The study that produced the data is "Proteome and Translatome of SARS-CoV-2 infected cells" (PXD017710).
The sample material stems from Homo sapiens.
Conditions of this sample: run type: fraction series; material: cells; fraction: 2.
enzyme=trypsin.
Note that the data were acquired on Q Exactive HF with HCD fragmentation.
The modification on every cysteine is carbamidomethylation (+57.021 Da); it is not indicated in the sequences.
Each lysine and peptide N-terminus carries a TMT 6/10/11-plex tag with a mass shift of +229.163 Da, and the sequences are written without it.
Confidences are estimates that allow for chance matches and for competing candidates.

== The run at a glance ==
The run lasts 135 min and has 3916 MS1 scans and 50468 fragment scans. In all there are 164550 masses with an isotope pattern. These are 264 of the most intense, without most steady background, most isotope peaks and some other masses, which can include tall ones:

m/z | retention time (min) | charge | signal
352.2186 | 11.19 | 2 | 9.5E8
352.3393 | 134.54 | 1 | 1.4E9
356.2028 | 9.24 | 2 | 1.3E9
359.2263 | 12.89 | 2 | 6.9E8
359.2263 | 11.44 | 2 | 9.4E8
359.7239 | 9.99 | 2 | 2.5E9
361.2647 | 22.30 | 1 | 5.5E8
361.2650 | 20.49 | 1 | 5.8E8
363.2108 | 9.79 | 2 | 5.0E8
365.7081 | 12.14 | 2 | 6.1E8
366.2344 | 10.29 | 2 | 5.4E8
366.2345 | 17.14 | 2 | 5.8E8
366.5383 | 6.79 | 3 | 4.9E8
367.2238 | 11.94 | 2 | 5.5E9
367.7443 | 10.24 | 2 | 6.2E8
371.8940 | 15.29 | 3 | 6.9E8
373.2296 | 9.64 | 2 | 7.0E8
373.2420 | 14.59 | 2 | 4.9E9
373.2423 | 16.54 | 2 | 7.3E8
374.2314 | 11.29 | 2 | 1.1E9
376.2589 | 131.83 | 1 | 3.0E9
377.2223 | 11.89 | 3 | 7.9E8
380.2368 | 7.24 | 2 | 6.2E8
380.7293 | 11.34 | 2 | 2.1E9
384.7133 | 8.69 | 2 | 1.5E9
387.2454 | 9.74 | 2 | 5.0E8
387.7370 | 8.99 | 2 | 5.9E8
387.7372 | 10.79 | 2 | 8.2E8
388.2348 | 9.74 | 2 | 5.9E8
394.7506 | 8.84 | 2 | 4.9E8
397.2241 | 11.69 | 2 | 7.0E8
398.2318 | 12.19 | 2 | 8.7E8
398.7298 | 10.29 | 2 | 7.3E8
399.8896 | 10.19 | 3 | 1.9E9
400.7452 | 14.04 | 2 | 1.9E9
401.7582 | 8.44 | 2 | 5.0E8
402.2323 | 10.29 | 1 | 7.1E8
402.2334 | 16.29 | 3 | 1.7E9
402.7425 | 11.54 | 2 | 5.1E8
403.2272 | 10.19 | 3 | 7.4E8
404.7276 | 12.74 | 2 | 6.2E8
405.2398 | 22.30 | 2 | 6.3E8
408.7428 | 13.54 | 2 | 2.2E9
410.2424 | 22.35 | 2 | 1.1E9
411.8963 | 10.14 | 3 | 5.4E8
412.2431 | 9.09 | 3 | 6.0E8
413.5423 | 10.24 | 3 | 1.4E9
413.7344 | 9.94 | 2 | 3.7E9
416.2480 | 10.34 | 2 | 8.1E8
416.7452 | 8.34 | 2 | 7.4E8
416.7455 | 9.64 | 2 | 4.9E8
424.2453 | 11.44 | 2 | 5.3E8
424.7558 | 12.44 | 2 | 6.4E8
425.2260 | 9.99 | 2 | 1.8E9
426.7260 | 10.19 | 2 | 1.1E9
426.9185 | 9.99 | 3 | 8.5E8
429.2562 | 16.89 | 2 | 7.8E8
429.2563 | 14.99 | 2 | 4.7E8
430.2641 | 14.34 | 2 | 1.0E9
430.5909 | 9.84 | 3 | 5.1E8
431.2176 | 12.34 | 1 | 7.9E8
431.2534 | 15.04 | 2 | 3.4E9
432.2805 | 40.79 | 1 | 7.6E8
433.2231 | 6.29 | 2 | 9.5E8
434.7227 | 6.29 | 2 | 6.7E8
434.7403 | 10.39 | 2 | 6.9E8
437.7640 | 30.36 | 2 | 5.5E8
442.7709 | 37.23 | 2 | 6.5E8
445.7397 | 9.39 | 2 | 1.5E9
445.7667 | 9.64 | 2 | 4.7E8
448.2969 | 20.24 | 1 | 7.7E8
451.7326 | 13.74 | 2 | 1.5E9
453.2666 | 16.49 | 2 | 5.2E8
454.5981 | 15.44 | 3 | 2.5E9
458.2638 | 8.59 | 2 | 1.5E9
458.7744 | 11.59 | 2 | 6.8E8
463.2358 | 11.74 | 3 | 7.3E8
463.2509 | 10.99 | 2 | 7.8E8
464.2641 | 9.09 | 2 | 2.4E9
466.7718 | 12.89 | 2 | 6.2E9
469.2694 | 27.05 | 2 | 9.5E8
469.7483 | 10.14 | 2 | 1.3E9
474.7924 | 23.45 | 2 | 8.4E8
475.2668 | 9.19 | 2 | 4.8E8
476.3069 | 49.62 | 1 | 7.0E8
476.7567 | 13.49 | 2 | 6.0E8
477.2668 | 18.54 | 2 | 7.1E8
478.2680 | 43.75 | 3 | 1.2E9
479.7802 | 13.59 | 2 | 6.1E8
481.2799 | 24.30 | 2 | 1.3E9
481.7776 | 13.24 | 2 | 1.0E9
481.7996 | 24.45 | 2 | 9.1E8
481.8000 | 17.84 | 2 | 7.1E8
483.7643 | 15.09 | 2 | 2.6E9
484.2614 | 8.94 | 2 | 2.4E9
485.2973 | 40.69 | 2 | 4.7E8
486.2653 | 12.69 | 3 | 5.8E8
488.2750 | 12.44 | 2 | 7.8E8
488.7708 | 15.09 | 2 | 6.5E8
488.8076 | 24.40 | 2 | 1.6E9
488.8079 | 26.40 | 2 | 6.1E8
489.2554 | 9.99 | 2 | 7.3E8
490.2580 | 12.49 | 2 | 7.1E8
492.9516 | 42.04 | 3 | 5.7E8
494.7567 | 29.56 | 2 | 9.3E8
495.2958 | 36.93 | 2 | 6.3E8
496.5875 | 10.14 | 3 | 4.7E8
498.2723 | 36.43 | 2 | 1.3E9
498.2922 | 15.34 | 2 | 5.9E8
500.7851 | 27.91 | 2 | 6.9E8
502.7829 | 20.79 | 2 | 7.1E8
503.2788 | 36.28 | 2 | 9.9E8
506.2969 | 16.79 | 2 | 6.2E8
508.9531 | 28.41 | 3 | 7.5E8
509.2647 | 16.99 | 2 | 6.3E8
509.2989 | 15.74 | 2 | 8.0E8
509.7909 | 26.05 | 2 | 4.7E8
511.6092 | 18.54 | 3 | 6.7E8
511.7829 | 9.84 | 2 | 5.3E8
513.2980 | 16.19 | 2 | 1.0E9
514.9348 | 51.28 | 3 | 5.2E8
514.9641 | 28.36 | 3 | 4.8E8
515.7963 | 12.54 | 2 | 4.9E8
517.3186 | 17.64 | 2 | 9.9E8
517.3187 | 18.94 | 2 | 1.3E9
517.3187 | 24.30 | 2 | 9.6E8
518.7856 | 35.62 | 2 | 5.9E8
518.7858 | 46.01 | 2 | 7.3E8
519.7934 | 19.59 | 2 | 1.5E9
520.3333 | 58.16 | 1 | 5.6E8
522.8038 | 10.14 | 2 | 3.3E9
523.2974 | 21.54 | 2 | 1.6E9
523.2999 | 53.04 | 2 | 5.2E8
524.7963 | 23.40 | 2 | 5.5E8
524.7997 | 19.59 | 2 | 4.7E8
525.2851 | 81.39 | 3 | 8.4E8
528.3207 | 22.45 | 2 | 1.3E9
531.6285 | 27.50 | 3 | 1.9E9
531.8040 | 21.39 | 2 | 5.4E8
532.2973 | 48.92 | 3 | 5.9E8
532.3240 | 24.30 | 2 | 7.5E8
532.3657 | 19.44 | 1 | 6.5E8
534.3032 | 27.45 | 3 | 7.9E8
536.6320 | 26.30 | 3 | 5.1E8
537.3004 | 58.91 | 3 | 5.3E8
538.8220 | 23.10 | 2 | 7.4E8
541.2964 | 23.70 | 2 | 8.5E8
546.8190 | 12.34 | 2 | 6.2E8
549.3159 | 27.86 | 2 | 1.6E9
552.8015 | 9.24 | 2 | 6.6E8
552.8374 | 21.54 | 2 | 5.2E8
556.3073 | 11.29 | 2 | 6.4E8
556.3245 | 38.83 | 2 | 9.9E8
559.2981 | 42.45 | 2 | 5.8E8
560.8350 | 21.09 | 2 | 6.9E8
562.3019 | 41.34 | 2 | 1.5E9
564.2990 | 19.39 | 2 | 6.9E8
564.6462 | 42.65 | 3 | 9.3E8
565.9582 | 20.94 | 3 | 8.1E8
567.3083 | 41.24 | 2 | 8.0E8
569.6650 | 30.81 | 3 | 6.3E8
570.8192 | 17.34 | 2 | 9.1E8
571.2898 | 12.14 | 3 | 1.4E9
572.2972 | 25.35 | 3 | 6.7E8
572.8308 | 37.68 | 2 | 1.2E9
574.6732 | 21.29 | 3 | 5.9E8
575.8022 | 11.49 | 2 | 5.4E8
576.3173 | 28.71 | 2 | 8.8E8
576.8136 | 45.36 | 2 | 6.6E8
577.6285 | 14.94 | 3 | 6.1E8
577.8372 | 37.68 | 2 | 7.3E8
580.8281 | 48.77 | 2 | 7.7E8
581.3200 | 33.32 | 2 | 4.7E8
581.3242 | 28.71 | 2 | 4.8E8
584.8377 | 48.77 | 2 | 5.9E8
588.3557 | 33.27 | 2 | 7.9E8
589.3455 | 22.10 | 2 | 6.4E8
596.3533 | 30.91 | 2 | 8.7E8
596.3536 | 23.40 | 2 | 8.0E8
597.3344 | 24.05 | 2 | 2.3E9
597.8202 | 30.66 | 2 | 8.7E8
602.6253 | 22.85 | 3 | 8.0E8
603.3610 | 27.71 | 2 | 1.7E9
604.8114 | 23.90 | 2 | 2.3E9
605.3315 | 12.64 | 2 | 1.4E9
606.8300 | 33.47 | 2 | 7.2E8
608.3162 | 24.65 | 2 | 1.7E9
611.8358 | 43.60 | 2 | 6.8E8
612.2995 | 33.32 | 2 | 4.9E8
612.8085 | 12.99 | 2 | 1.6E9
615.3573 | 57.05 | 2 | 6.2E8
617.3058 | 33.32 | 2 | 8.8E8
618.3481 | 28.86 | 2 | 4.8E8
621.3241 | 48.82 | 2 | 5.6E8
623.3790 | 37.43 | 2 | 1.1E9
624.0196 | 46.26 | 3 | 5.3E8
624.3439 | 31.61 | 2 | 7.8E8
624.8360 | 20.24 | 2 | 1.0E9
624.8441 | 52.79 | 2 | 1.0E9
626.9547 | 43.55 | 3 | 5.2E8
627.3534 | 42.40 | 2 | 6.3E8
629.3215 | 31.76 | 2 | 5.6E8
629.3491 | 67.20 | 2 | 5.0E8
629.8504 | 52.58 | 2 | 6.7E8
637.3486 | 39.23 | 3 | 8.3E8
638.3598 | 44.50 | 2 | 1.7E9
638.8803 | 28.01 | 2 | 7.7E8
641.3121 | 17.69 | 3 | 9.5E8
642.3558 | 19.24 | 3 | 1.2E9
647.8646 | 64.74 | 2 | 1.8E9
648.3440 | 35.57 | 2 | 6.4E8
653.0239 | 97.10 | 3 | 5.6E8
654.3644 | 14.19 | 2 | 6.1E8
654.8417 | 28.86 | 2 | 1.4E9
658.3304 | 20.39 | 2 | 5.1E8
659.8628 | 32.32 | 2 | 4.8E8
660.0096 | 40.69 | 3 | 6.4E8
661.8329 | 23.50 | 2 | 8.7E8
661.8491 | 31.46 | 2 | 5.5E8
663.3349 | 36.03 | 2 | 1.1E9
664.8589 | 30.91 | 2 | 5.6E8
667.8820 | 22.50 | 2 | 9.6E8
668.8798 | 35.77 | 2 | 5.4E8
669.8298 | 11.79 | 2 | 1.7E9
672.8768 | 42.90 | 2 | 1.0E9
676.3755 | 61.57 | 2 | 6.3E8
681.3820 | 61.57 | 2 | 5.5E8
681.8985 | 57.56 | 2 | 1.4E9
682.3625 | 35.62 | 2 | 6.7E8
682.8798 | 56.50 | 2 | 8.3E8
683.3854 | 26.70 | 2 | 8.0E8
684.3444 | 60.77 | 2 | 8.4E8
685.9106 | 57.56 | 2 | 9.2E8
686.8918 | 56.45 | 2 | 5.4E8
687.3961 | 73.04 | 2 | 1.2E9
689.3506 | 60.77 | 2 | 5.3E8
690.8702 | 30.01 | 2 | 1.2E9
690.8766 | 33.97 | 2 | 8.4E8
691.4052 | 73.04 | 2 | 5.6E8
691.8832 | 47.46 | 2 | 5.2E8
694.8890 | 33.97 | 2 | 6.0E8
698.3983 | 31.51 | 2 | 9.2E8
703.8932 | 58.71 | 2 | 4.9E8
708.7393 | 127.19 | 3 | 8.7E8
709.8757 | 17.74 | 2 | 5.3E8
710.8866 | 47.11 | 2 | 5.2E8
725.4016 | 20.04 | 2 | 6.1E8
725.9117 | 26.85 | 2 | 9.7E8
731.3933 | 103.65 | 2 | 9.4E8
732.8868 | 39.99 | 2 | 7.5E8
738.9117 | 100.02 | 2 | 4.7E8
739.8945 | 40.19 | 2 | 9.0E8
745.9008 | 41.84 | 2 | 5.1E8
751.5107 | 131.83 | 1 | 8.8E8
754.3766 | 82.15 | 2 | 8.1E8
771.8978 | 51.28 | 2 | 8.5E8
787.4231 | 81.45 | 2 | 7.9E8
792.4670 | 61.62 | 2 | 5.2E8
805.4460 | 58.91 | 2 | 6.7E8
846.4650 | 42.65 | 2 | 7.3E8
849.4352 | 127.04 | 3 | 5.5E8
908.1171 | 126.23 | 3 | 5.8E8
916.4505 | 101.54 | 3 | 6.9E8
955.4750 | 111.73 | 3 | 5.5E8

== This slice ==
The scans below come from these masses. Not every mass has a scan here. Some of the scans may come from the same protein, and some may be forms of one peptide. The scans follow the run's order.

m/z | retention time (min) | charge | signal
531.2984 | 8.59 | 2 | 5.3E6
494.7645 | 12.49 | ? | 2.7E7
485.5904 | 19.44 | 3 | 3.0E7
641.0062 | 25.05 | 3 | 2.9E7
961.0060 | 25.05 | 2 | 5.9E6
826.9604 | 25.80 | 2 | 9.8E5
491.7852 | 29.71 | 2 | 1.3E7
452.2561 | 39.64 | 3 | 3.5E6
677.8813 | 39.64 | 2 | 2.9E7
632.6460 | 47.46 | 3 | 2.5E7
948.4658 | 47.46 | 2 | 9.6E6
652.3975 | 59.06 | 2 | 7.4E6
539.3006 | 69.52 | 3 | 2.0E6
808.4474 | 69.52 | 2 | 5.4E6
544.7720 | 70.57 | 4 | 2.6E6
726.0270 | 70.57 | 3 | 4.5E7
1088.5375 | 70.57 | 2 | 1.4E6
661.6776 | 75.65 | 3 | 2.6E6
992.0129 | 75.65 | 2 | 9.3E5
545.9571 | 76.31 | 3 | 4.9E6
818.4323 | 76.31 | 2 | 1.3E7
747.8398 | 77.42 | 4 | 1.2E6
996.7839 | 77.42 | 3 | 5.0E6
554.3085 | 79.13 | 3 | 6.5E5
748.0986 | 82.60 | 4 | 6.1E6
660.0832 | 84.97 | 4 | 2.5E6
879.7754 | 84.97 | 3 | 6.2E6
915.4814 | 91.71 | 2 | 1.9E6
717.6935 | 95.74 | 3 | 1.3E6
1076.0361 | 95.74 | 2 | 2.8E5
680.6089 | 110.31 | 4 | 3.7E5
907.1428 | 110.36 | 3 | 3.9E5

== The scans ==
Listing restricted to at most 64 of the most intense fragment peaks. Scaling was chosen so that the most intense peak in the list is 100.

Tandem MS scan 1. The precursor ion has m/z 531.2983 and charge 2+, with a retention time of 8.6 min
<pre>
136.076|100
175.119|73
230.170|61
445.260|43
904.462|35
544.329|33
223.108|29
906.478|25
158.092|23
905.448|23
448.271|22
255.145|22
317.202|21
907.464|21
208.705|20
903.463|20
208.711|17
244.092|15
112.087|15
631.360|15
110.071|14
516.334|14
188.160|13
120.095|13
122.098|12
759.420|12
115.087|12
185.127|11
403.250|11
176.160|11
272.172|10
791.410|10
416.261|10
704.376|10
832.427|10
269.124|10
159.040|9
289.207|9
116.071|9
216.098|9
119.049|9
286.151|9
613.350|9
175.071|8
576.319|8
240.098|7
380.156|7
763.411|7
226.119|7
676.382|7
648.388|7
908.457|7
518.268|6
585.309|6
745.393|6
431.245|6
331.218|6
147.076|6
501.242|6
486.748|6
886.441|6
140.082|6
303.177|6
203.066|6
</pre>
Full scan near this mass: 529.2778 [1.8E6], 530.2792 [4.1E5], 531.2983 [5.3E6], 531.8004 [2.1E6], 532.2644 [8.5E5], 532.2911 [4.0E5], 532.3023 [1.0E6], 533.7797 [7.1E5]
What it could be: {"SQVSQQR": 0.99}
Assigned peaks:
* 175.119 = y1
* 303.177 = y2
* 518.268 = y4
* 745.393 = y6
* 317.202 = b1
* 445.260 = b2
* 544.329 = b3
* 631.360 = b4
* 759.420 = b5
* 158.092 = y1-NH3
* 286.151 = y2-NH3
* 501.242 = y4-NH3
* 613.350 = b4-H2O
* 289.207 = a1
* 516.334 = a3
* 112.087 = imm(R-NH3)
* 230.170 = cleaved tag

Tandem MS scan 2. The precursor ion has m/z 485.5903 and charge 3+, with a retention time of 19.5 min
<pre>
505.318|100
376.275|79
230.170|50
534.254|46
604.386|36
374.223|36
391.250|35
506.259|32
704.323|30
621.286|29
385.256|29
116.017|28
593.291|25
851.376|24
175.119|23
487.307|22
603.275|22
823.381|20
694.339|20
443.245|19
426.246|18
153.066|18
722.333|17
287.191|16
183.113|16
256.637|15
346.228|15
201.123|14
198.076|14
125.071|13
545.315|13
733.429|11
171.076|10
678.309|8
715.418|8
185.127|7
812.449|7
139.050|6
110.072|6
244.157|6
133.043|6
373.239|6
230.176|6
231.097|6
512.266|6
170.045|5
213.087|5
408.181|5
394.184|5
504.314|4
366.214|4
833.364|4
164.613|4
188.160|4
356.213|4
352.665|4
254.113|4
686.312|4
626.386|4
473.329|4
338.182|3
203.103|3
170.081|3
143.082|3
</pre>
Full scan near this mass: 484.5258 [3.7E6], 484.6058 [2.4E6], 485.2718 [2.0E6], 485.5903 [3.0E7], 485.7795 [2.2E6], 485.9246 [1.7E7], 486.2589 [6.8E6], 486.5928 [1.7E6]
What it could be: {"GSCSTEVEK": 0.99}
Assigned peaks:
* 376.275 = y1
* 505.318 = y2
* 604.386 = y3
* 733.429 = y4
* 287.191 = b1
* 374.223 = b2
* 534.254 = b3
* 621.286 = b4
* 722.333 = b5
* 851.376 = b6
* 487.307 = y2-H2O
* 244.157 = y2-H2O 2+
* 715.418 = y4-H2O
* 356.213 = b2-H2O
* 603.275 = b4-H2O
* 704.323 = b5-H2O
* 833.364 = b6-H2O
* 346.228 = a2
* 506.259 = a3
* 593.291 = a4
* 694.339 = a5
* 823.381 = a6
* 203.103 = int TE-CO
* 213.087 = int TE-H2O
* 231.097 = int TE
* 133.043 = imm(C(cam))
* 230.170 = cleaved tag

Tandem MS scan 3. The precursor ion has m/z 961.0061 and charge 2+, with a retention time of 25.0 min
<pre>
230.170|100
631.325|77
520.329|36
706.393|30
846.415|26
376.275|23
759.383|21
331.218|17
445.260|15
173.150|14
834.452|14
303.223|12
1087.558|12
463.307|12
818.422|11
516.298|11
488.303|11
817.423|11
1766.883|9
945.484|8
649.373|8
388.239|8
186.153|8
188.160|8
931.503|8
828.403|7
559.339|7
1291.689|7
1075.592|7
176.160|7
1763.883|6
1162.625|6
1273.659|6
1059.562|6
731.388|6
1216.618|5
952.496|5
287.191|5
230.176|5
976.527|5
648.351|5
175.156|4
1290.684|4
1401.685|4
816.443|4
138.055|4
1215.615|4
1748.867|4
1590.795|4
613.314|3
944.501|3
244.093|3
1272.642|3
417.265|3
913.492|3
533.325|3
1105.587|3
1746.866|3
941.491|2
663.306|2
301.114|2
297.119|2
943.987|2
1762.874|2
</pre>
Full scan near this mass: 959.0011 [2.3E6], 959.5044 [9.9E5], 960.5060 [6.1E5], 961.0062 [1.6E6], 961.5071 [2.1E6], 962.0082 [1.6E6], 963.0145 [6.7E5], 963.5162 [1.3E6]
What it could be: {"TGGADQSLQQGEGSK": 0.99}
Assigned peaks:
* 376.275 = y1
* 463.307 = y2
* 520.329 = y3
* 649.373 = y4
* 706.393 = y5
* 834.452 = y6
* 1075.592 = y8
* 1162.625 = y9
* 1290.684 = y10
* 1590.795 = y14
* 331.218 = b1
* 388.239 = b2
* 445.260 = b3
* 516.298 = b4
* 631.325 = b5
* 759.383 = b6
* 846.415 = b7
* 1087.558 = b9
* 1215.615 = b10
* 1272.642 = b11
* 1401.685 = b12
* 816.443 = y6-H2O
* 817.423 = y6-NH3
* 944.501 = y7-H2O
* 945.484 = y7-NH3
* 1273.659 = y10-NH3
* 613.314 = b5-H2O
* 828.403 = b7-H2O
* 941.491 = b8-H2O
* 303.223 = a1
* 417.265 = a3
* 488.303 = a4
* 731.388 = a6
* 818.422 = a7
* 1059.562 = a9
* 952.496 = precursor-NH3 2+
* 244.093 = int DQ
* 301.114 = int GGAD
* 230.170 = cleaved tag
* 1216.618 = b10 iso1
* 1291.689 = y10 iso1

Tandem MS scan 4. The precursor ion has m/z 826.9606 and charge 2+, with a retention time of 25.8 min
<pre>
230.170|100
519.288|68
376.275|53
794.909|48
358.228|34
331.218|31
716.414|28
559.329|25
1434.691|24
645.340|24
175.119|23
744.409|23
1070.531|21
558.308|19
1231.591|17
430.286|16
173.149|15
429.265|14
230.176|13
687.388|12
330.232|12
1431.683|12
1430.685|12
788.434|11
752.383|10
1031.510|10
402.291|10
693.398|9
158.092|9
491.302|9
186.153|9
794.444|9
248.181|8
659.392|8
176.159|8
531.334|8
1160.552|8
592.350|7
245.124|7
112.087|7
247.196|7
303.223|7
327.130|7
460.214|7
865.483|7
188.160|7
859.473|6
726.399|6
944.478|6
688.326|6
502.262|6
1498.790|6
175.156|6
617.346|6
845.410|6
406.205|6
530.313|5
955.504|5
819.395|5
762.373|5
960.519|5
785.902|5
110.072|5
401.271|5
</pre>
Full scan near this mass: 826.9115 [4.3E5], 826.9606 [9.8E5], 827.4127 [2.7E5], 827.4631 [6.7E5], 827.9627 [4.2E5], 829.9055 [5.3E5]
What it could be: {"TVEQTATTTN(deam)K": 0.99}
Assigned peaks:
* 376.275 = y1
* 491.302 = y2
* 592.350 = y3
* 693.398 = y4
* 794.444 = y5
* 865.483 = y6
* 331.218 = b1
* 430.286 = b2
* 559.329 = b3
* 687.388 = b4
* 788.434 = b5
* 859.473 = b6
* 960.519 = b7
* 303.223 = a1
* 402.291 = a2
* 531.334 = a3
* 659.392 = a4
* 230.170 = cleaved tag

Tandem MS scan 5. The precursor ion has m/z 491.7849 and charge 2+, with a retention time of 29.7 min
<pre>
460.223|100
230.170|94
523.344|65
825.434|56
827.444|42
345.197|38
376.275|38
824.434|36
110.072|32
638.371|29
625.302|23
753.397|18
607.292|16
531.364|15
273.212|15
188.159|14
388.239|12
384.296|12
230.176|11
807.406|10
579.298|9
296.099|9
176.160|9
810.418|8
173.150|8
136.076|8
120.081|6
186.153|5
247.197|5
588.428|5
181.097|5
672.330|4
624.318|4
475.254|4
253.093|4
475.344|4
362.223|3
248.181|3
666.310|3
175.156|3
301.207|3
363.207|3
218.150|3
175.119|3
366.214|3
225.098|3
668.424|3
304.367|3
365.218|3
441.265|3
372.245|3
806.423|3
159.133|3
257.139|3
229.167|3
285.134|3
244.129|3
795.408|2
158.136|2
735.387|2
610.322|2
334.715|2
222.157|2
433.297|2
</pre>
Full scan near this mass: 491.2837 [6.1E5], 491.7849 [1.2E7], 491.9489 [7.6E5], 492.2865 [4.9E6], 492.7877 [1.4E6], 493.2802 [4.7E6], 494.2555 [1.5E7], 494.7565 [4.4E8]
What it could be: none found

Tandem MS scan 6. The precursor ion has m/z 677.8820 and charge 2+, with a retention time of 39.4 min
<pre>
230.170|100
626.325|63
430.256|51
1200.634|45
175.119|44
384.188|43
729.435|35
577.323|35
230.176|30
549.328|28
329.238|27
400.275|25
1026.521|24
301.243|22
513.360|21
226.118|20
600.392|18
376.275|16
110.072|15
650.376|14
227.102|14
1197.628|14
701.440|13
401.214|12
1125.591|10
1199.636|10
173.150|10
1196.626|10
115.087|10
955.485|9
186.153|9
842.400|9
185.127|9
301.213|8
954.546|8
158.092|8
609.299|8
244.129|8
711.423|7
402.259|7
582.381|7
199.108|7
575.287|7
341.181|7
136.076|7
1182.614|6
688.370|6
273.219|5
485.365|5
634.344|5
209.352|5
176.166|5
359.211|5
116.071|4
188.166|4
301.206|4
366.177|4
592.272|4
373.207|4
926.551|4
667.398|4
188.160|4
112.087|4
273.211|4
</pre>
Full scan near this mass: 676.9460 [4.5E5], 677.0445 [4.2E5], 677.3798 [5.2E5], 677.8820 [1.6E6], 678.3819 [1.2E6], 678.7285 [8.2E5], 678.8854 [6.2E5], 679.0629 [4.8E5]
What it could be: {"VALSEPQPER": 0.99}
Assigned peaks:
* 175.119 = y1
* 401.214 = y3
* 626.325 = y5
* 842.400 = y7
* 955.485 = y8
* 1026.521 = y9
* 329.238 = b1
* 400.275 = b2
* 513.360 = b3
* 600.392 = b4
* 729.435 = b5
* 954.546 = b7
* 158.092 = y1-NH3
* 384.188 = y3-NH3
* 609.299 = y5-NH3
* 582.381 = b4-H2O
* 711.423 = b5-H2O
* 301.243 = a1
* 485.365 = a3
* 701.440 = a5
* 926.551 = a7
* 112.087 = imm(R-NH3)
* 230.170 = cleaved tag

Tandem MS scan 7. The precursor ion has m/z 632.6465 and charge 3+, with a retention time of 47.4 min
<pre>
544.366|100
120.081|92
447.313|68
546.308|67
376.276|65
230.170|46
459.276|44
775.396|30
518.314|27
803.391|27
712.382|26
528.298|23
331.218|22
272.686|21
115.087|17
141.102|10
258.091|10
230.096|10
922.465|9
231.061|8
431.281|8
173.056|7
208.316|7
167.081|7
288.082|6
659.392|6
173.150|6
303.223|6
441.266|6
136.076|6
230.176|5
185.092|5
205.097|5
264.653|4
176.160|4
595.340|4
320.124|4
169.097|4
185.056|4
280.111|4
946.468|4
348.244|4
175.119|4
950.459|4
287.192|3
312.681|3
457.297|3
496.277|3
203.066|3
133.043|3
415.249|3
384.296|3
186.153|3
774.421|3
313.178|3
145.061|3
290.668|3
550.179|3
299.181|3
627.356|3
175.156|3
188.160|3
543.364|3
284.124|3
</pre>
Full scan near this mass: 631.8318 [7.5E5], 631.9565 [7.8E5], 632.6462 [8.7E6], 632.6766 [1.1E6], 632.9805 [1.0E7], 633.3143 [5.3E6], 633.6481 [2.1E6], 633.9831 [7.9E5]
What it could be: {"TQSPCFGDDDPAK": 0.99}
Assigned peaks:
* 376.276 = y1
* 447.313 = y2
* 544.366 = y3
* 272.686 = y3 2+
* 659.392 = y4
* 774.421 = y5
* 946.468 = y7
* 331.218 = b1
* 459.276 = b2
* 546.308 = b3
* 803.391 = b5
* 950.459 = b6
* 441.266 = b2-H2O
* 528.298 = b3-H2O
* 303.223 = a1
* 431.281 = a2
* 518.314 = a3
* 775.396 = a5
* 922.465 = a6
* 141.102 = int PA-CO
* 145.061 = int GD-CO
* 167.081 = int SP-H2O
* 169.097 = int PA
* 173.056 = int GD
* 185.092 = int SP
* 203.066 = int DD-CO
* 205.097 = int FG
* 230.096 = int PC-CO
* 231.061 = int DD
* 258.091 = int PC
* 284.124 = int DPA
* 288.082 = int GDD
* 320.124 = int FGD
* 120.081 = imm(F)
* 133.043 = imm(C(cam))
* 230.170 = cleaved tag

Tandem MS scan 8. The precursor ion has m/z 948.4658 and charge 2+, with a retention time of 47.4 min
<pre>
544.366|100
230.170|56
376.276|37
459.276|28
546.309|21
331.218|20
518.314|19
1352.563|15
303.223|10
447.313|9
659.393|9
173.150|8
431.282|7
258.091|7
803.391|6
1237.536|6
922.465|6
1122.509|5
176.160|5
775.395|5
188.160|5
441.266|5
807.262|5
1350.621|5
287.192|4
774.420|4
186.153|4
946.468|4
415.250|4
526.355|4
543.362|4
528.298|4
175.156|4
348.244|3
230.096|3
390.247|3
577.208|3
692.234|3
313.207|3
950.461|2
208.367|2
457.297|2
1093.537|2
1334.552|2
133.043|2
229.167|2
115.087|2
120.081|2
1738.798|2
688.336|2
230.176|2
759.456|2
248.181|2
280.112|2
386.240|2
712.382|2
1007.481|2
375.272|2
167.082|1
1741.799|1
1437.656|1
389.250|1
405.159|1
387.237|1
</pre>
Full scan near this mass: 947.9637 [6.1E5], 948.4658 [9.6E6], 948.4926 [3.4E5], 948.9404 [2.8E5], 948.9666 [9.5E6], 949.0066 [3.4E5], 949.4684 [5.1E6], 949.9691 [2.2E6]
Same neutral mass as scan 7, in a different charge state and at about the same time. The peaks in common include scan 7's b5, b6, y1, y2, y3, y4, y5 and y7.
What it could be: {"TQSPCFGDDDPAK": 0.99}
Assigned peaks:
* 376.276 = y1
* 447.313 = y2
* 544.366 = y3
* 659.393 = y4
* 774.420 = y5
* 946.468 = y7
* 1093.537 = y8
* 1350.621 = y10
* 1437.656 = y11
* 331.218 = b1
* 459.276 = b2
* 546.309 = b3
* 803.391 = b5
* 950.461 = b6
* 1007.481 = b7
* 1122.509 = b8
* 1237.536 = b9
* 1352.563 = b10
* 526.355 = y3-H2O
* 441.266 = b2-H2O
* 528.298 = b3-H2O
* 1334.552 = b10-H2O
* 303.223 = a1
* 431.282 = a2
* 518.314 = a3
* 775.395 = a5
* 922.465 = a6
* 230.096 = int PC-CO
* 258.091 = int PC
* 405.159 = int PCF
* 577.208 = int PCFGD
* 692.234 = int PCFGDD
* 120.081 = imm(F)
* 133.043 = imm(C(cam))
* 230.170 = cleaved tag

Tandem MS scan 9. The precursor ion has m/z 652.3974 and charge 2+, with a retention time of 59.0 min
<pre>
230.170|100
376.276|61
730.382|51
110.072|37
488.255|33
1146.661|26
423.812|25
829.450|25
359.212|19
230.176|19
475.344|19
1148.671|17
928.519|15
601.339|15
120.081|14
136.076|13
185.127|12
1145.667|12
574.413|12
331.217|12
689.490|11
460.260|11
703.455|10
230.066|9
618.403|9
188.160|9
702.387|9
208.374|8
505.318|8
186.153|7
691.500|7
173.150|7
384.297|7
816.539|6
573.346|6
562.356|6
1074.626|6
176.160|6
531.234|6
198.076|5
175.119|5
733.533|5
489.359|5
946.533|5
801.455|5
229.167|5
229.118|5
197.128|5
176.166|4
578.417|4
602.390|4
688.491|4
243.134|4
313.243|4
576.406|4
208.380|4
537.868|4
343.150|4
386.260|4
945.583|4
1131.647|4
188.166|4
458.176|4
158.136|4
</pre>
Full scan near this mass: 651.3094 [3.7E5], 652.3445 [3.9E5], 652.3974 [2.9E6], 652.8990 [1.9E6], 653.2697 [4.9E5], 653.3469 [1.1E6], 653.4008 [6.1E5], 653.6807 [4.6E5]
What it could be: {"EELEVVK": 0.99}
Assigned peaks:
* 376.276 = y1
* 475.344 = y2
* 574.413 = y3
* 703.455 = y4
* 816.539 = y5
* 945.583 = y6
* 359.212 = b1
* 488.255 = b2
* 601.339 = b3
* 730.382 = b4
* 829.450 = b5
* 928.519 = b6
* 331.217 = a1
* 460.260 = a2
* 573.346 = a3
* 702.387 = a4
* 801.455 = a5
* 230.170 = cleaved tag

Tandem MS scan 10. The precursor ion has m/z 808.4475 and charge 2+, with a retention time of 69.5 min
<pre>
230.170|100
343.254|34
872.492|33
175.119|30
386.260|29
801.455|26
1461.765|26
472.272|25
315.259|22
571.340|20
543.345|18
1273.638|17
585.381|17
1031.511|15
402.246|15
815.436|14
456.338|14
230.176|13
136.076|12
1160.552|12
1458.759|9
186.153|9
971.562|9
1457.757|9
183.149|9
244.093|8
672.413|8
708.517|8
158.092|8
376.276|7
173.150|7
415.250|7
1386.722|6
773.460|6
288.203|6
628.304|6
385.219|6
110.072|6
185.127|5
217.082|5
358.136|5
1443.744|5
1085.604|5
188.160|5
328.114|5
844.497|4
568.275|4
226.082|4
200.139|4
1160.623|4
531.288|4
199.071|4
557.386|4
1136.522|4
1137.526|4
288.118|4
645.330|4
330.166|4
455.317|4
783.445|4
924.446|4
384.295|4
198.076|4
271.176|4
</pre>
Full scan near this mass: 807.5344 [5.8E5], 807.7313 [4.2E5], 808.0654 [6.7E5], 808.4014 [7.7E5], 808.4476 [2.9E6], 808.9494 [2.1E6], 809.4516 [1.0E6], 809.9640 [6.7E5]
What it could be: {"LLESEAVNENLR": 0.99}
Assigned peaks:
* 175.119 = y1
* 288.203 = y2
* 402.246 = y3
* 531.288 = y4
* 645.330 = y5
* 815.436 = y7
* 1031.511 = y9
* 1160.552 = y10
* 1273.638 = y11
* 343.254 = b1
* 456.338 = b2
* 585.381 = b3
* 672.413 = b4
* 801.455 = b5
* 872.492 = b6
* 971.562 = b7
* 1085.604 = b8
* 158.092 = y1-NH3
* 271.176 = y2-NH3
* 385.219 = y3-NH3
* 628.304 = y5-NH3
* 783.445 = b5-H2O
* 315.259 = a1
* 557.386 = a3
* 773.460 = a5
* 844.497 = a6
* 199.071 = int ES-H2O
* 217.082 = int ES
* 226.082 = int NE-H2O
* 244.093 = int NE
* 288.118 = int SEA
* 330.166 = int LES
* 358.136 = int NEN
* 230.170 = cleaved tag

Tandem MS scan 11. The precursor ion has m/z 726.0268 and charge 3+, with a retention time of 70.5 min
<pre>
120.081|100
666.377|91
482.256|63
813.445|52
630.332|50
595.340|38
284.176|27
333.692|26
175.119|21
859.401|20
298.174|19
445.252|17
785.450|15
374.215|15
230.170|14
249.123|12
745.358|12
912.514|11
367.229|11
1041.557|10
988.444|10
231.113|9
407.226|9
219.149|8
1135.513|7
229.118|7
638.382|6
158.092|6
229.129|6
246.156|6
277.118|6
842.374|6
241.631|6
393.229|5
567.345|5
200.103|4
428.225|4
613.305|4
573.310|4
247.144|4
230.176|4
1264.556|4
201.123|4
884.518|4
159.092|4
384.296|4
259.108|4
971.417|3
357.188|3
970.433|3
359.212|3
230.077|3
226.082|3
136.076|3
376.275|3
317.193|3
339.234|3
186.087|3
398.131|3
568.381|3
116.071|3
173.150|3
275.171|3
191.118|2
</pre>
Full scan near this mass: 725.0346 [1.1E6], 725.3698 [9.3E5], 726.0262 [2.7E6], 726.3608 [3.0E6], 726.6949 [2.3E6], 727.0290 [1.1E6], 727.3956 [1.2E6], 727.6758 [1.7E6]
What it could be: {"HDIAFVEFENDGQAGAAR": 0.99}
Assigned peaks:
* 175.119 = y1
* 246.156 = y2
* 317.193 = y3
* 374.215 = y4
* 445.252 = y5
* 573.310 = y6
* 630.332 = y7
* 745.358 = y8
* 859.401 = y9
* 988.444 = y10
* 1135.513 = y11
* 1264.556 = y12
* 367.229 = b1
* 482.256 = b2
* 241.631 = b2 2+
* 595.340 = b3
* 298.174 = b3 2+
* 666.377 = b4
* 333.692 = b4 2+
* 813.445 = b5
* 407.226 = b5 2+
* 912.514 = b6
* 1041.557 = b7
* 158.092 = y1-NH3
* 229.129 = y2-NH3
* 357.188 = y4-NH3
* 428.225 = y5-NH3
* 613.305 = y7-NH3
* 842.374 = y9-NH3
* 970.433 = y10-H2O
* 971.417 = y10-NH3
* 339.234 = a1
* 567.345 = a3
* 638.382 = a4
* 785.450 = a5
* 884.518 = a6
* 186.087 = int GQ
* 200.103 = int QA
* 201.123 = int DI-CO
* 219.149 = int FV-CO
* 229.118 = int DI
* 230.077 = int ND
* 247.144 = int FV
* 249.123 = int EF-CO
* 259.108 = int EF-H2O
* 277.118 = int EF
* 120.081 = imm(F)
* 230.170 = cleaved tag

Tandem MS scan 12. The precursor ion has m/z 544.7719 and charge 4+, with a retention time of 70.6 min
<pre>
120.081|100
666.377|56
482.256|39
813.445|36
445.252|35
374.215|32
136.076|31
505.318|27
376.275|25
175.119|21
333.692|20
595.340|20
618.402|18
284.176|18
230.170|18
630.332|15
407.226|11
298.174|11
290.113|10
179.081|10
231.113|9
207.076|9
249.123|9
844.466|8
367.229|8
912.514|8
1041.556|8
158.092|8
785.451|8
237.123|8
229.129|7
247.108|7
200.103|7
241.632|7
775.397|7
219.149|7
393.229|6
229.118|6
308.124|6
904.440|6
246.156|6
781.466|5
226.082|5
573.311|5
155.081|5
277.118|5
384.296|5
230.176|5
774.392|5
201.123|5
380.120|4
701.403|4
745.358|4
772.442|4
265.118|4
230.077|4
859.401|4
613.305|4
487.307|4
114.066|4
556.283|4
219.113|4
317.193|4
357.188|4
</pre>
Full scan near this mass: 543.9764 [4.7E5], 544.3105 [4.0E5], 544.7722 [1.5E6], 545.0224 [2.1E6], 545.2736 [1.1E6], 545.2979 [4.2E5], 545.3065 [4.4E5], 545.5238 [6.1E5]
The same neutral mass as scan 11, at another charge and at about the same time. Recurring here: that scan's y2, y3, y4, y5, y6, y7, y8 and y9.
What it could be: {"HDIAFVEFENDGQAGAAR": 0.99}
Assigned peaks:
* 175.119 = y1
* 246.156 = y2
* 317.193 = y3
* 374.215 = y4
* 445.252 = y5
* 573.311 = y6
* 630.332 = y7
* 745.358 = y8
* 859.401 = y9
* 367.229 = b1
* 482.256 = b2
* 241.632 = b2 2+
* 595.340 = b3
* 298.174 = b3 2+
* 666.377 = b4
* 333.692 = b4 2+
* 813.445 = b5
* 407.226 = b5 2+
* 912.514 = b6
* 1041.556 = b7
* 158.092 = y1-NH3
* 229.129 = y2-NH3
* 357.188 = y4-NH3
* 556.283 = y6-NH3
* 613.305 = y7-NH3
* 785.451 = a5
* 200.103 = int QA
* 201.123 = int DI-CO
* 219.113 = int AF
* 229.118 = int DI
* 230.077 = int ND
* 249.123 = int EF-CO
* 277.118 = int EF
* 120.081 = imm(F)
* 230.170 = cleaved tag

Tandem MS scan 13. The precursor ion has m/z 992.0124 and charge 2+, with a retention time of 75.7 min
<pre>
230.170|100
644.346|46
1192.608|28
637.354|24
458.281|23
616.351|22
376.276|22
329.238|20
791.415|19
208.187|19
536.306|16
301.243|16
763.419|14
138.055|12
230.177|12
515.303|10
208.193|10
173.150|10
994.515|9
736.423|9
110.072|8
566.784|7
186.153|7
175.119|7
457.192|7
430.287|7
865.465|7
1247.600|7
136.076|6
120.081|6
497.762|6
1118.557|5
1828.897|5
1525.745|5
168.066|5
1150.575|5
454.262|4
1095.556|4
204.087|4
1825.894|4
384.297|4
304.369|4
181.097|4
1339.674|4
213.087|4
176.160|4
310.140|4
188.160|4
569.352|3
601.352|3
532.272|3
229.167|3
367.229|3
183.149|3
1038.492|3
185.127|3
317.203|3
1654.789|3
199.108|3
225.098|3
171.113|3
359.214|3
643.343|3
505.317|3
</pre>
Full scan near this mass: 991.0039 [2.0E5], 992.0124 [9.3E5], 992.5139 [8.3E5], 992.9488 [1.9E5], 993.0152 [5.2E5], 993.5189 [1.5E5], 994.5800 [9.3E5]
What it could be: {"VEGEFPTEEVTCK": 0.99}
Assigned peaks:
* 376.276 = y1
* 536.306 = y2
* 637.354 = y3
* 736.423 = y4
* 865.465 = y5
* 994.515 = y6
* 497.762 = y6 2+
* 1095.556 = y7
* 1192.608 = y8
* 1339.674 = y9
* 1525.745 = y11
* 1654.789 = y12
* 329.238 = b1
* 458.281 = b2
* 515.303 = b3
* 644.346 = b4
* 791.415 = b5
* 1118.557 = b8
* 1247.600 = b9
* 301.243 = a1
* 430.287 = a2
* 616.351 = a4
* 763.419 = a5
* 171.113 = int PT-CO
* 181.097 = int PT-H2O
* 199.108 = int PT
* 457.192 = int PTEE
* 120.081 = imm(F)
* 230.170 = cleaved tag

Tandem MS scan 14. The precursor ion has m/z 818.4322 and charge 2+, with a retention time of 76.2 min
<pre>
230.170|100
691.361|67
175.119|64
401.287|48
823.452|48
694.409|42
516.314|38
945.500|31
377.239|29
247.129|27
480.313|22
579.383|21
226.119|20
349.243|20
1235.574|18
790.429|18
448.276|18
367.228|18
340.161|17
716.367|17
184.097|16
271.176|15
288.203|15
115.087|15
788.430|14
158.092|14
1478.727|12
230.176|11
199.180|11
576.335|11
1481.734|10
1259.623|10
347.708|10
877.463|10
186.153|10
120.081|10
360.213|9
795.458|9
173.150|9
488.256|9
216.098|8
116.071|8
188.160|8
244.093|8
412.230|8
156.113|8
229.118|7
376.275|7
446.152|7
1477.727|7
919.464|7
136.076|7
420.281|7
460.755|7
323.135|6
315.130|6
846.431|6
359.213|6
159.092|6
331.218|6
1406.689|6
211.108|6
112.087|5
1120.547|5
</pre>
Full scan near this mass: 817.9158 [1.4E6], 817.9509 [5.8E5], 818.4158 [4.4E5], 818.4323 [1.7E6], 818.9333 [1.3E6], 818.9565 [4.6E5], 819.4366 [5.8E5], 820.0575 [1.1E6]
What it could be: {"FAQDVSQDDLIR": 0.99}
Assigned peaks:
* 175.119 = y1
* 288.203 = y2
* 401.287 = y3
* 516.314 = y4
* 846.431 = y7
* 945.500 = y8
* 1259.623 = y11
* 377.239 = b1
* 448.276 = b2
* 576.335 = b3
* 691.361 = b4
* 790.429 = b5
* 877.463 = b6
* 1120.547 = b8
* 1235.574 = b9
* 158.092 = y1-NH3
* 271.176 = y2-NH3
* 349.243 = a1
* 420.281 = a2
* 216.098 = int SQ
* 229.118 = int DL
* 244.093 = int QD
* 315.130 = int AQD
* 446.152 = int SQDD
* 112.087 = imm(R-NH3)
* 120.081 = imm(F)
* 230.170 = cleaved tag

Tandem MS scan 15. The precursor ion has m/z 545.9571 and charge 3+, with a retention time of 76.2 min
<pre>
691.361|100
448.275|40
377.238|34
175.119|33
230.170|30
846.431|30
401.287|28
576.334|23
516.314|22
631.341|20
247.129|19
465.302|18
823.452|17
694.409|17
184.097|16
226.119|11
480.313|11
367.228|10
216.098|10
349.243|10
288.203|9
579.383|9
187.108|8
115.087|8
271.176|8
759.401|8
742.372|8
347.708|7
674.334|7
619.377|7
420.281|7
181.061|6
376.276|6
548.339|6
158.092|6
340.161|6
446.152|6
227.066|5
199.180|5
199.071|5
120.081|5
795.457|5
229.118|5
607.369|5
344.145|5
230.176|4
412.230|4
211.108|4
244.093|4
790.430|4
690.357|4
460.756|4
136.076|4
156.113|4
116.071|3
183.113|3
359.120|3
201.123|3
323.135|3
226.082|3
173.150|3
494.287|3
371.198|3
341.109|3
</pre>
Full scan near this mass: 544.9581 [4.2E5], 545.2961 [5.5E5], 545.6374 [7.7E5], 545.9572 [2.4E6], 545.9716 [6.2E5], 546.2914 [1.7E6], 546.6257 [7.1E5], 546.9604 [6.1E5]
Same neutral mass as scan 14, in a different charge state and at about the same time. The peaks in common include that scan's b3, b4, b5, y1, y2, y3, y4 and y7.
What it could be: {"FAQDVSQDDLIR": 0.99}
Assigned peaks:
* 175.119 = y1
* 288.203 = y2
* 401.287 = y3
* 516.314 = y4
* 631.341 = y5
* 759.401 = y6
* 846.431 = y7
* 377.238 = b1
* 448.275 = b2
* 576.334 = b3
* 691.361 = b4
* 790.430 = b5
* 158.092 = y1-NH3
* 271.176 = y2-NH3
* 742.372 = y6-NH3
* 371.198 = y6-H2O 2+
* 674.334 = b4-NH3
* 349.243 = a1
* 420.281 = a2
* 548.339 = a3
* 187.108 = int VS
* 201.123 = int DL-CO
* 216.098 = int SQ
* 229.118 = int DL
* 244.093 = int QD
* 344.145 = int DDL
* 359.120 = int QDD
* 446.152 = int SQDD
* 120.081 = imm(F)
* 230.170 = cleaved tag

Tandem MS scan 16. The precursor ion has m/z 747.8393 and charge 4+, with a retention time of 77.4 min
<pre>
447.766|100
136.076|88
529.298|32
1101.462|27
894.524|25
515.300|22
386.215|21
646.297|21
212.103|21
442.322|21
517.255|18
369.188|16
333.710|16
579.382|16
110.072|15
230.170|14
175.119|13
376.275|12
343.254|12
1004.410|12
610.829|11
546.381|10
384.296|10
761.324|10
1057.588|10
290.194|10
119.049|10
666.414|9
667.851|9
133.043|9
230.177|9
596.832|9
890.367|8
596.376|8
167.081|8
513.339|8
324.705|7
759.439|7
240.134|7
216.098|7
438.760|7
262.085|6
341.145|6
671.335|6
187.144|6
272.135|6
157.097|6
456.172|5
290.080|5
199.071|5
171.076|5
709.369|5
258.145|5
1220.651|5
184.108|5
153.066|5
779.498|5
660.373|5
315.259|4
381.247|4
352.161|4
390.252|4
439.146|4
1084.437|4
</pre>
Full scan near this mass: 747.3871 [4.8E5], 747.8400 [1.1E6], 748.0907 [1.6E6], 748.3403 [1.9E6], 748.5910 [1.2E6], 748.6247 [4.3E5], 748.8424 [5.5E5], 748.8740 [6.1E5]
What it could be: {"IVHSLDYYNTCEYPNEDEMPNR": 0.99}
Assigned peaks:
* 175.119 = y1
* 386.215 = y3
* 517.255 = y4
* 646.297 = y5
* 761.324 = y6
* 890.367 = y7
* 1004.410 = y8
* 1101.462 = y9
* 343.254 = b1
* 442.322 = b2
* 579.382 = b3
* 290.194 = b3 2+
* 666.414 = b4
* 333.710 = b4 2+
* 779.498 = b5
* 390.252 = b5 2+
* 894.524 = b6
* 447.766 = b6 2+
* 1057.588 = b7
* 529.298 = b7 2+
* 1220.651 = b8
* 610.829 = b8 2+
* 667.851 = b9 2+
* 272.135 = y2-NH3
* 369.188 = y3-NH3
* 1084.437 = y9-NH3
* 324.705 = b4-H2O 2+
* 381.247 = b5-H2O 2+
* 438.760 = b6-H2O 2+
* 709.369 = b10-H2O 2+
* 315.259 = a1
* 184.108 = int PN-CO
* 212.103 = int PN
* 216.098 = int NT
* 262.085 = int TC
* 290.080 = int CE
* 341.145 = int PNE
* 456.172 = int PNED
* 110.072 = imm(H)
* 133.043 = imm(C(cam))
* 136.076 = imm(Y)
* 230.170 = cleaved tag

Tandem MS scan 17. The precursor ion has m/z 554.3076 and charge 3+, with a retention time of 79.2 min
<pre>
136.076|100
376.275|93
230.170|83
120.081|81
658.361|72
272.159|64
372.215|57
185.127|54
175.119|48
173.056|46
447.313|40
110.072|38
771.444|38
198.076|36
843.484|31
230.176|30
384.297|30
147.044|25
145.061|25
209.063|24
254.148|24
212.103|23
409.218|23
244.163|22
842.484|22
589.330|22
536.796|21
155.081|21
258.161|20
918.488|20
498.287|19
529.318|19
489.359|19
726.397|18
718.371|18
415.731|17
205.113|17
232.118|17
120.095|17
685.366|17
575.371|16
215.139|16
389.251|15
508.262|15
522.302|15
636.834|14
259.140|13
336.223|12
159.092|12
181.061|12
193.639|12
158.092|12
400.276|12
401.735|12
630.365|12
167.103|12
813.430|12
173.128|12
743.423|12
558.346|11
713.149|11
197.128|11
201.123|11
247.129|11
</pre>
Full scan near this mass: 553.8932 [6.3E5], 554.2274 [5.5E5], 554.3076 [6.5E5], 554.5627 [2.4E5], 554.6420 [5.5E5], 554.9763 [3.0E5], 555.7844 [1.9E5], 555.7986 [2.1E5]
What it could be: {"RELDSIEAELTR": 0.99}
Assigned peaks:
* 175.119 = y1
* 389.251 = y3
* 589.330 = y5
* 718.371 = y6
* 918.488 = y8
* 193.639 = b1 2+
* 258.161 = b2 2+
* 743.423 = b4
* 372.215 = b4 2+
* 415.731 = b5 2+
* 536.796 = b7 2+
* 636.834 = b9 2+
* 158.092 = y1-NH3
* 259.140 = y2-NH3
* 498.287 = b2-NH3
* 726.397 = b4-NH3
* 813.430 = b5-NH3
* 230.170 = cleaved tag

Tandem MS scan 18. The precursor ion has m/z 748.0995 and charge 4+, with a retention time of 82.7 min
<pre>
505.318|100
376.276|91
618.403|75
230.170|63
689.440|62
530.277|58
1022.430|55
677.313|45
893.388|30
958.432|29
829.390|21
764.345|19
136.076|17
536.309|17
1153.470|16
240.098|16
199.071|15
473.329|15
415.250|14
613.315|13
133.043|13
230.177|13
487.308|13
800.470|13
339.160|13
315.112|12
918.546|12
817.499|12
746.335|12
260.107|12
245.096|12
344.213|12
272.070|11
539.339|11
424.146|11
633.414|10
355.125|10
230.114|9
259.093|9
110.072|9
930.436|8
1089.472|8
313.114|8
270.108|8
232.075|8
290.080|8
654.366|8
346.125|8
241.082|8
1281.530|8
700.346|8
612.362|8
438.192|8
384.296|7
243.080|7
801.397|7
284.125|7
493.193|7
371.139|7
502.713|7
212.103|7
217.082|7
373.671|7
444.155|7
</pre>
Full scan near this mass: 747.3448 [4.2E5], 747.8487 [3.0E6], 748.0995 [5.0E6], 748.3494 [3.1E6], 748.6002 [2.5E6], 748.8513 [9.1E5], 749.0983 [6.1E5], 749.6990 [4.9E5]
What it could be: unidentified

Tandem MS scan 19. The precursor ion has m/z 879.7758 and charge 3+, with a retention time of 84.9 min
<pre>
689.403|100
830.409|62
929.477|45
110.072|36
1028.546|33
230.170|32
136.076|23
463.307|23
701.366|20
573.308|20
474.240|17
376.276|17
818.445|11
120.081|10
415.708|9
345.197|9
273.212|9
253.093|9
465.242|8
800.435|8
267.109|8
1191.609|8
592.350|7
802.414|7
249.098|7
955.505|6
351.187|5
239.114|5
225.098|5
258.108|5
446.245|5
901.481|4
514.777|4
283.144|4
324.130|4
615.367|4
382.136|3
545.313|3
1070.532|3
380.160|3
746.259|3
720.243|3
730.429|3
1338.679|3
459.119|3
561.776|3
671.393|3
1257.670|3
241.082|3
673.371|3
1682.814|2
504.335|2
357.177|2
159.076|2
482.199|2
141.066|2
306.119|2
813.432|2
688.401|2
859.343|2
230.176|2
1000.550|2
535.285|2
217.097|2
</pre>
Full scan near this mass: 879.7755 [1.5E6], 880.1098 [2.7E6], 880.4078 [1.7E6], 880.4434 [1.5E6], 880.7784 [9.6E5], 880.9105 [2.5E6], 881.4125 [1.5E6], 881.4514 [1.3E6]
What it could be: {"DEVQEVVYFSAADHEPESK": 0.99}
Assigned peaks:
* 376.276 = y1
* 463.307 = y2
* 592.350 = y3
* 689.403 = y4
* 818.445 = y5
* 955.505 = y6
* 1070.532 = y7
* 345.197 = b1
* 474.240 = b2
* 573.308 = b3
* 701.366 = b4
* 830.409 = b5
* 929.477 = b6
* 1028.546 = b7
* 1191.609 = b8
* 1338.679 = b9
* 1682.814 = b13
* 671.393 = y4-H2O
* 800.435 = y5-H2O
* 446.245 = a2
* 545.313 = a3
* 673.371 = a4
* 802.414 = a5
* 901.481 = a6
* 1000.550 = a7
* 141.066 = int SA-H2O
* 159.076 = int SA
* 225.098 = int DH-CO
* 239.114 = int HE-CO
* 249.098 = int HE-H2O
* 253.093 = int DH
* 258.108 = int QE
* 267.109 = int HE
* 324.130 = int ADH
* 357.177 = int EVQ
* 382.136 = int DHE
* 110.072 = imm(H)
* 120.081 = imm(F)
* 136.076 = imm(Y)
* 230.170 = cleaved tag

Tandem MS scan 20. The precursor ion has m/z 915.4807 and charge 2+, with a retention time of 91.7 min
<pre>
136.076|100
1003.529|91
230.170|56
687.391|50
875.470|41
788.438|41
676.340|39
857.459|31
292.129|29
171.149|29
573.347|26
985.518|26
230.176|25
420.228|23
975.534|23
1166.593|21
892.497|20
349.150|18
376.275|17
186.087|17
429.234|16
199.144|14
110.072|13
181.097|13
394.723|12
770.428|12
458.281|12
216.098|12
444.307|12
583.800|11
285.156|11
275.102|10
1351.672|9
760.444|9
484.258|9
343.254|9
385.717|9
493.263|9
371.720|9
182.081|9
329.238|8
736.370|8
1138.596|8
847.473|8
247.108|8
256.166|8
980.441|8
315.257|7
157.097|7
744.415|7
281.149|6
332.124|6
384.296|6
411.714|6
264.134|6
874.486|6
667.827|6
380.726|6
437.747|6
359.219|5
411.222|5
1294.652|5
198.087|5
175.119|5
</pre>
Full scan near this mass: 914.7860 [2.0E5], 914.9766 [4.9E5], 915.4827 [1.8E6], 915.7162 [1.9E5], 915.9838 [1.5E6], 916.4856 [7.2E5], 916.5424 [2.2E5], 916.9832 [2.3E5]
What it could be: {"ITENTSQYQGVVVY": 0.99}
Assigned peaks:
* 182.081 = y1
* 281.149 = y2
* 343.254 = b1
* 444.307 = b2
* 573.347 = b3
* 687.391 = b4
* 788.438 = b5
* 875.470 = b6
* 1003.529 = b7
* 1166.593 = b8
* 1294.652 = b9
* 1351.672 = b10
* 770.428 = b5-H2O
* 857.459 = b6-H2O
* 985.518 = b7-H2O
* 315.257 = a1
* 760.444 = a5
* 847.473 = a6
* 975.534 = a7
* 1138.596 = a8
* 157.097 = int GV
* 171.149 = int VV-CO
* 186.087 = int QG
* 198.087 = int NT-H2O
* 199.144 = int VV
* 216.098 = int NT
* 256.166 = int GVV
* 264.134 = int QY-CO
* 285.156 = int QGV
* 292.129 = int QY
* 349.150 = int YQG
* 136.076 = imm(Y)
* 230.170 = cleaved tag

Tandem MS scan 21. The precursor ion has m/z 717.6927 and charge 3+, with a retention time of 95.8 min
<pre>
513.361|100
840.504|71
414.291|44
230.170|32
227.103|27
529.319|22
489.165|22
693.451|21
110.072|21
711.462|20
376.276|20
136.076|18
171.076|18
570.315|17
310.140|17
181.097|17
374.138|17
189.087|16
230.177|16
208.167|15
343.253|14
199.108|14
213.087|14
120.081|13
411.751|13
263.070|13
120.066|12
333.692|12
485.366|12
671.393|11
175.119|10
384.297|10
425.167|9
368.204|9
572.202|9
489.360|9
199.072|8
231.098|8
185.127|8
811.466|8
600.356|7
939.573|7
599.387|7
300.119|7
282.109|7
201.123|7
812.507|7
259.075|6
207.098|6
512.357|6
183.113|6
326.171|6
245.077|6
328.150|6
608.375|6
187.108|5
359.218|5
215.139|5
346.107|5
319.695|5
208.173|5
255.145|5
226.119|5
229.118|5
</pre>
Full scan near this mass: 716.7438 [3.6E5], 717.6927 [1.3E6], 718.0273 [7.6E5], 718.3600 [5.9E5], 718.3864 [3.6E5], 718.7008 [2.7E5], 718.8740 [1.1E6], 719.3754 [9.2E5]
What it could be: {"LAVPTEVSTEVPEM(ox)DTST": 0.90}
Assigned peaks:
* 120.066 = y1
* 207.098 = y2
* 343.253 = b1
* 414.291 = b2
* 513.361 = b3
* 711.462 = b5
* 840.504 = b6
* 939.573 = b7
* 189.087 = y2-H2O
* 693.451 = b5-H2O
* 485.366 = a3
* 812.507 = a6
* 310.140 = int PTE-H2O
* 326.171 = int EVP
* 328.150 = int PTE
* 374.138 = int PEM(ox)
* 489.165 = int PEM(ox)D
* 230.170 = cleaved tag

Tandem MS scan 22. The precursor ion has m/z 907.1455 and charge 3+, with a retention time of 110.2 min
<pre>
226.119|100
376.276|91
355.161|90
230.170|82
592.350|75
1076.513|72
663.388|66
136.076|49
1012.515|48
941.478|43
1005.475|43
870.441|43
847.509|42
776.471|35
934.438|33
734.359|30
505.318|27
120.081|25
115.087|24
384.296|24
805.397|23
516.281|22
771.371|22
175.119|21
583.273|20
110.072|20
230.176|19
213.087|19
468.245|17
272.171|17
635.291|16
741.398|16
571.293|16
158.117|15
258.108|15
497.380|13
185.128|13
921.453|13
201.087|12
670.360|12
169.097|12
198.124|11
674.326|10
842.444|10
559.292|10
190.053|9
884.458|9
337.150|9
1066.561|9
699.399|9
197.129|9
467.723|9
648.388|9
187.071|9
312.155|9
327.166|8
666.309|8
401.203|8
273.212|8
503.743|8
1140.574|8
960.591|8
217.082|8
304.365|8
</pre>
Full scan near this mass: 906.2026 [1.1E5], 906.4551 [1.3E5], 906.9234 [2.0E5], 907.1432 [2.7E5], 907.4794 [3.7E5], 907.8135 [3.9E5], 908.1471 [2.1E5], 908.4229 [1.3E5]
What it could be: {"M(ox)EEVAEAAPQELDTIALASEK": 0.99}
Assigned peaks:
* 376.276 = y1
* 505.318 = y2
* 592.350 = y3
* 663.388 = y4
* 776.471 = y5
* 847.509 = y6
* 960.591 = y7
* 635.291 = b3
* 734.359 = b4
* 805.397 = b5
* 934.438 = b6
* 1005.475 = b7
* 1076.513 = b8
* 571.293 = b3-CH4SO
* 670.360 = b4-CH4SO
* 741.398 = b5-CH4SO
* 870.441 = b6-CH4SO
* 941.478 = b7-CH4SO
* 1012.515 = b8-CH4SO
* 337.150 = int PQE-H2O
* 355.161 = int PQE
* 401.203 = int DTIA
* 468.245 = int PQEL
* 583.273 = int PQELD
* 230.170 = cleaved tag

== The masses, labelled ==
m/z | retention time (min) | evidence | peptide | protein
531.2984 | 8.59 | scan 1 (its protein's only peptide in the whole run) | SQVSQQR | RPAP1 (rests on one peptide)
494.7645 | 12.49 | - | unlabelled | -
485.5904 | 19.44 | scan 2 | GSCSTEVEK | ATP6V1G1
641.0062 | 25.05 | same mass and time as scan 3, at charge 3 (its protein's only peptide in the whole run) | TGGADQSLQQGEGSK | SRP19 (rests on one peptide)
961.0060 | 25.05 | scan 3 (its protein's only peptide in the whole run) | TGGADQSLQQGEGSK | SRP19 (rests on one peptide)
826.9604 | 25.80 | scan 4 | TVEQTATTTN(deam)K | SNRPB2
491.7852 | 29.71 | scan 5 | unlabelled | -
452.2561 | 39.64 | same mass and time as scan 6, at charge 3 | VALSEPQPER | SRRT
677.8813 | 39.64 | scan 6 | VALSEPQPER | SRRT
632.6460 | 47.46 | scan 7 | TQSPCFGDDDPAK | SCRN1
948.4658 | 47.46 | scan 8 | TQSPCFGDDDPAK | SCRN1
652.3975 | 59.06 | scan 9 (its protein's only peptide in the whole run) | EELEVVK | RABGAP1L (or a close relative) (rests on one peptide)
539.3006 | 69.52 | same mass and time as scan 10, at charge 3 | LLESEAVNENLR | KIF21A
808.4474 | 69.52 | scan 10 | LLESEAVNENLR | KIF21A
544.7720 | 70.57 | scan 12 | HDIAFVEFENDGQAGAAR | SNRPB2
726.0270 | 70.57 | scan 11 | HDIAFVEFENDGQAGAAR | SNRPB2
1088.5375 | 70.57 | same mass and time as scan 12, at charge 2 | HDIAFVEFENDGQAGAAR | SNRPB2
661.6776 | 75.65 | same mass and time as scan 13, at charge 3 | VEGEFPTEEVTCK | RPUSD2
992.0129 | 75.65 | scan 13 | VEGEFPTEEVTCK | RPUSD2
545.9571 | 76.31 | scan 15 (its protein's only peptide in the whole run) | FAQDVSQDDLIR | SNF8 (rests on one peptide)
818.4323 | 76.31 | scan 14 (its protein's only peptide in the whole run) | FAQDVSQDDLIR | SNF8 (rests on one peptide)
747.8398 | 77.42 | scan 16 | IVHSLDYYNTCEYPNEDEMPNR | SRRT
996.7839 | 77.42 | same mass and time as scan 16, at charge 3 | IVHSLDYYNTCEYPNEDEMPNR | SRRT
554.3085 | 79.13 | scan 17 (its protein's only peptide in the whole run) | RELDSIEAELTR | HAUS1 (rests on one peptide)
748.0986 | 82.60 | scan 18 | unlabelled | -
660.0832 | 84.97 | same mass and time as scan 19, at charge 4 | DEVQEVVYFSAADHEPESK | SCRN1
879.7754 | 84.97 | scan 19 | DEVQEVVYFSAADHEPESK | SCRN1
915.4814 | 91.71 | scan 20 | ITENTSQYQGVVVY | NIP7
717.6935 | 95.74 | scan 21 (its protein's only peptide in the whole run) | LAVPTEVSTEVPEM(ox)DTST | ZNF593 (rests on one peptide)
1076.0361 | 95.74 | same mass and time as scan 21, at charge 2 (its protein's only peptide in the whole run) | LAVPTEVSTEVPEM(ox)DTST | ZNF593 (rests on one peptide)
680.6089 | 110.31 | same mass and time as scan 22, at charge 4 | M(ox)EEVAEAAPQELDTIALASEK | RPUSD2
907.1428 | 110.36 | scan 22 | M(ox)EEVAEAAPQELDTIALASEK | RPUSD2

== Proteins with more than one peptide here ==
- Scans 4, 11 and 12: 2 peptides of U2 small nuclear ribonucleoprotein B'' (SNRPB2, P08579). These scans cover residues 112-122 and 187-204 of its 225 residues.
- Scans 6 and 16: 2 peptides of Serrate RNA effector molecule homolog (SRRT, Q9BXP5). These scans cover residues 450-459 and 618-639 of its 876 residues.
- Scans 7, 8 and 19: 2 peptides of Secernin-1 (SCRN1, Q12765). These scans cover residues 33-51 and 320-332 of its 414 residues.
- Scans 13 and 22: 2 peptides of Pseudouridylate synthase RPUSD2 (RPUSD2, Q8IZ73). These scans cover residues 310-322 and 464-484 of its 545 residues.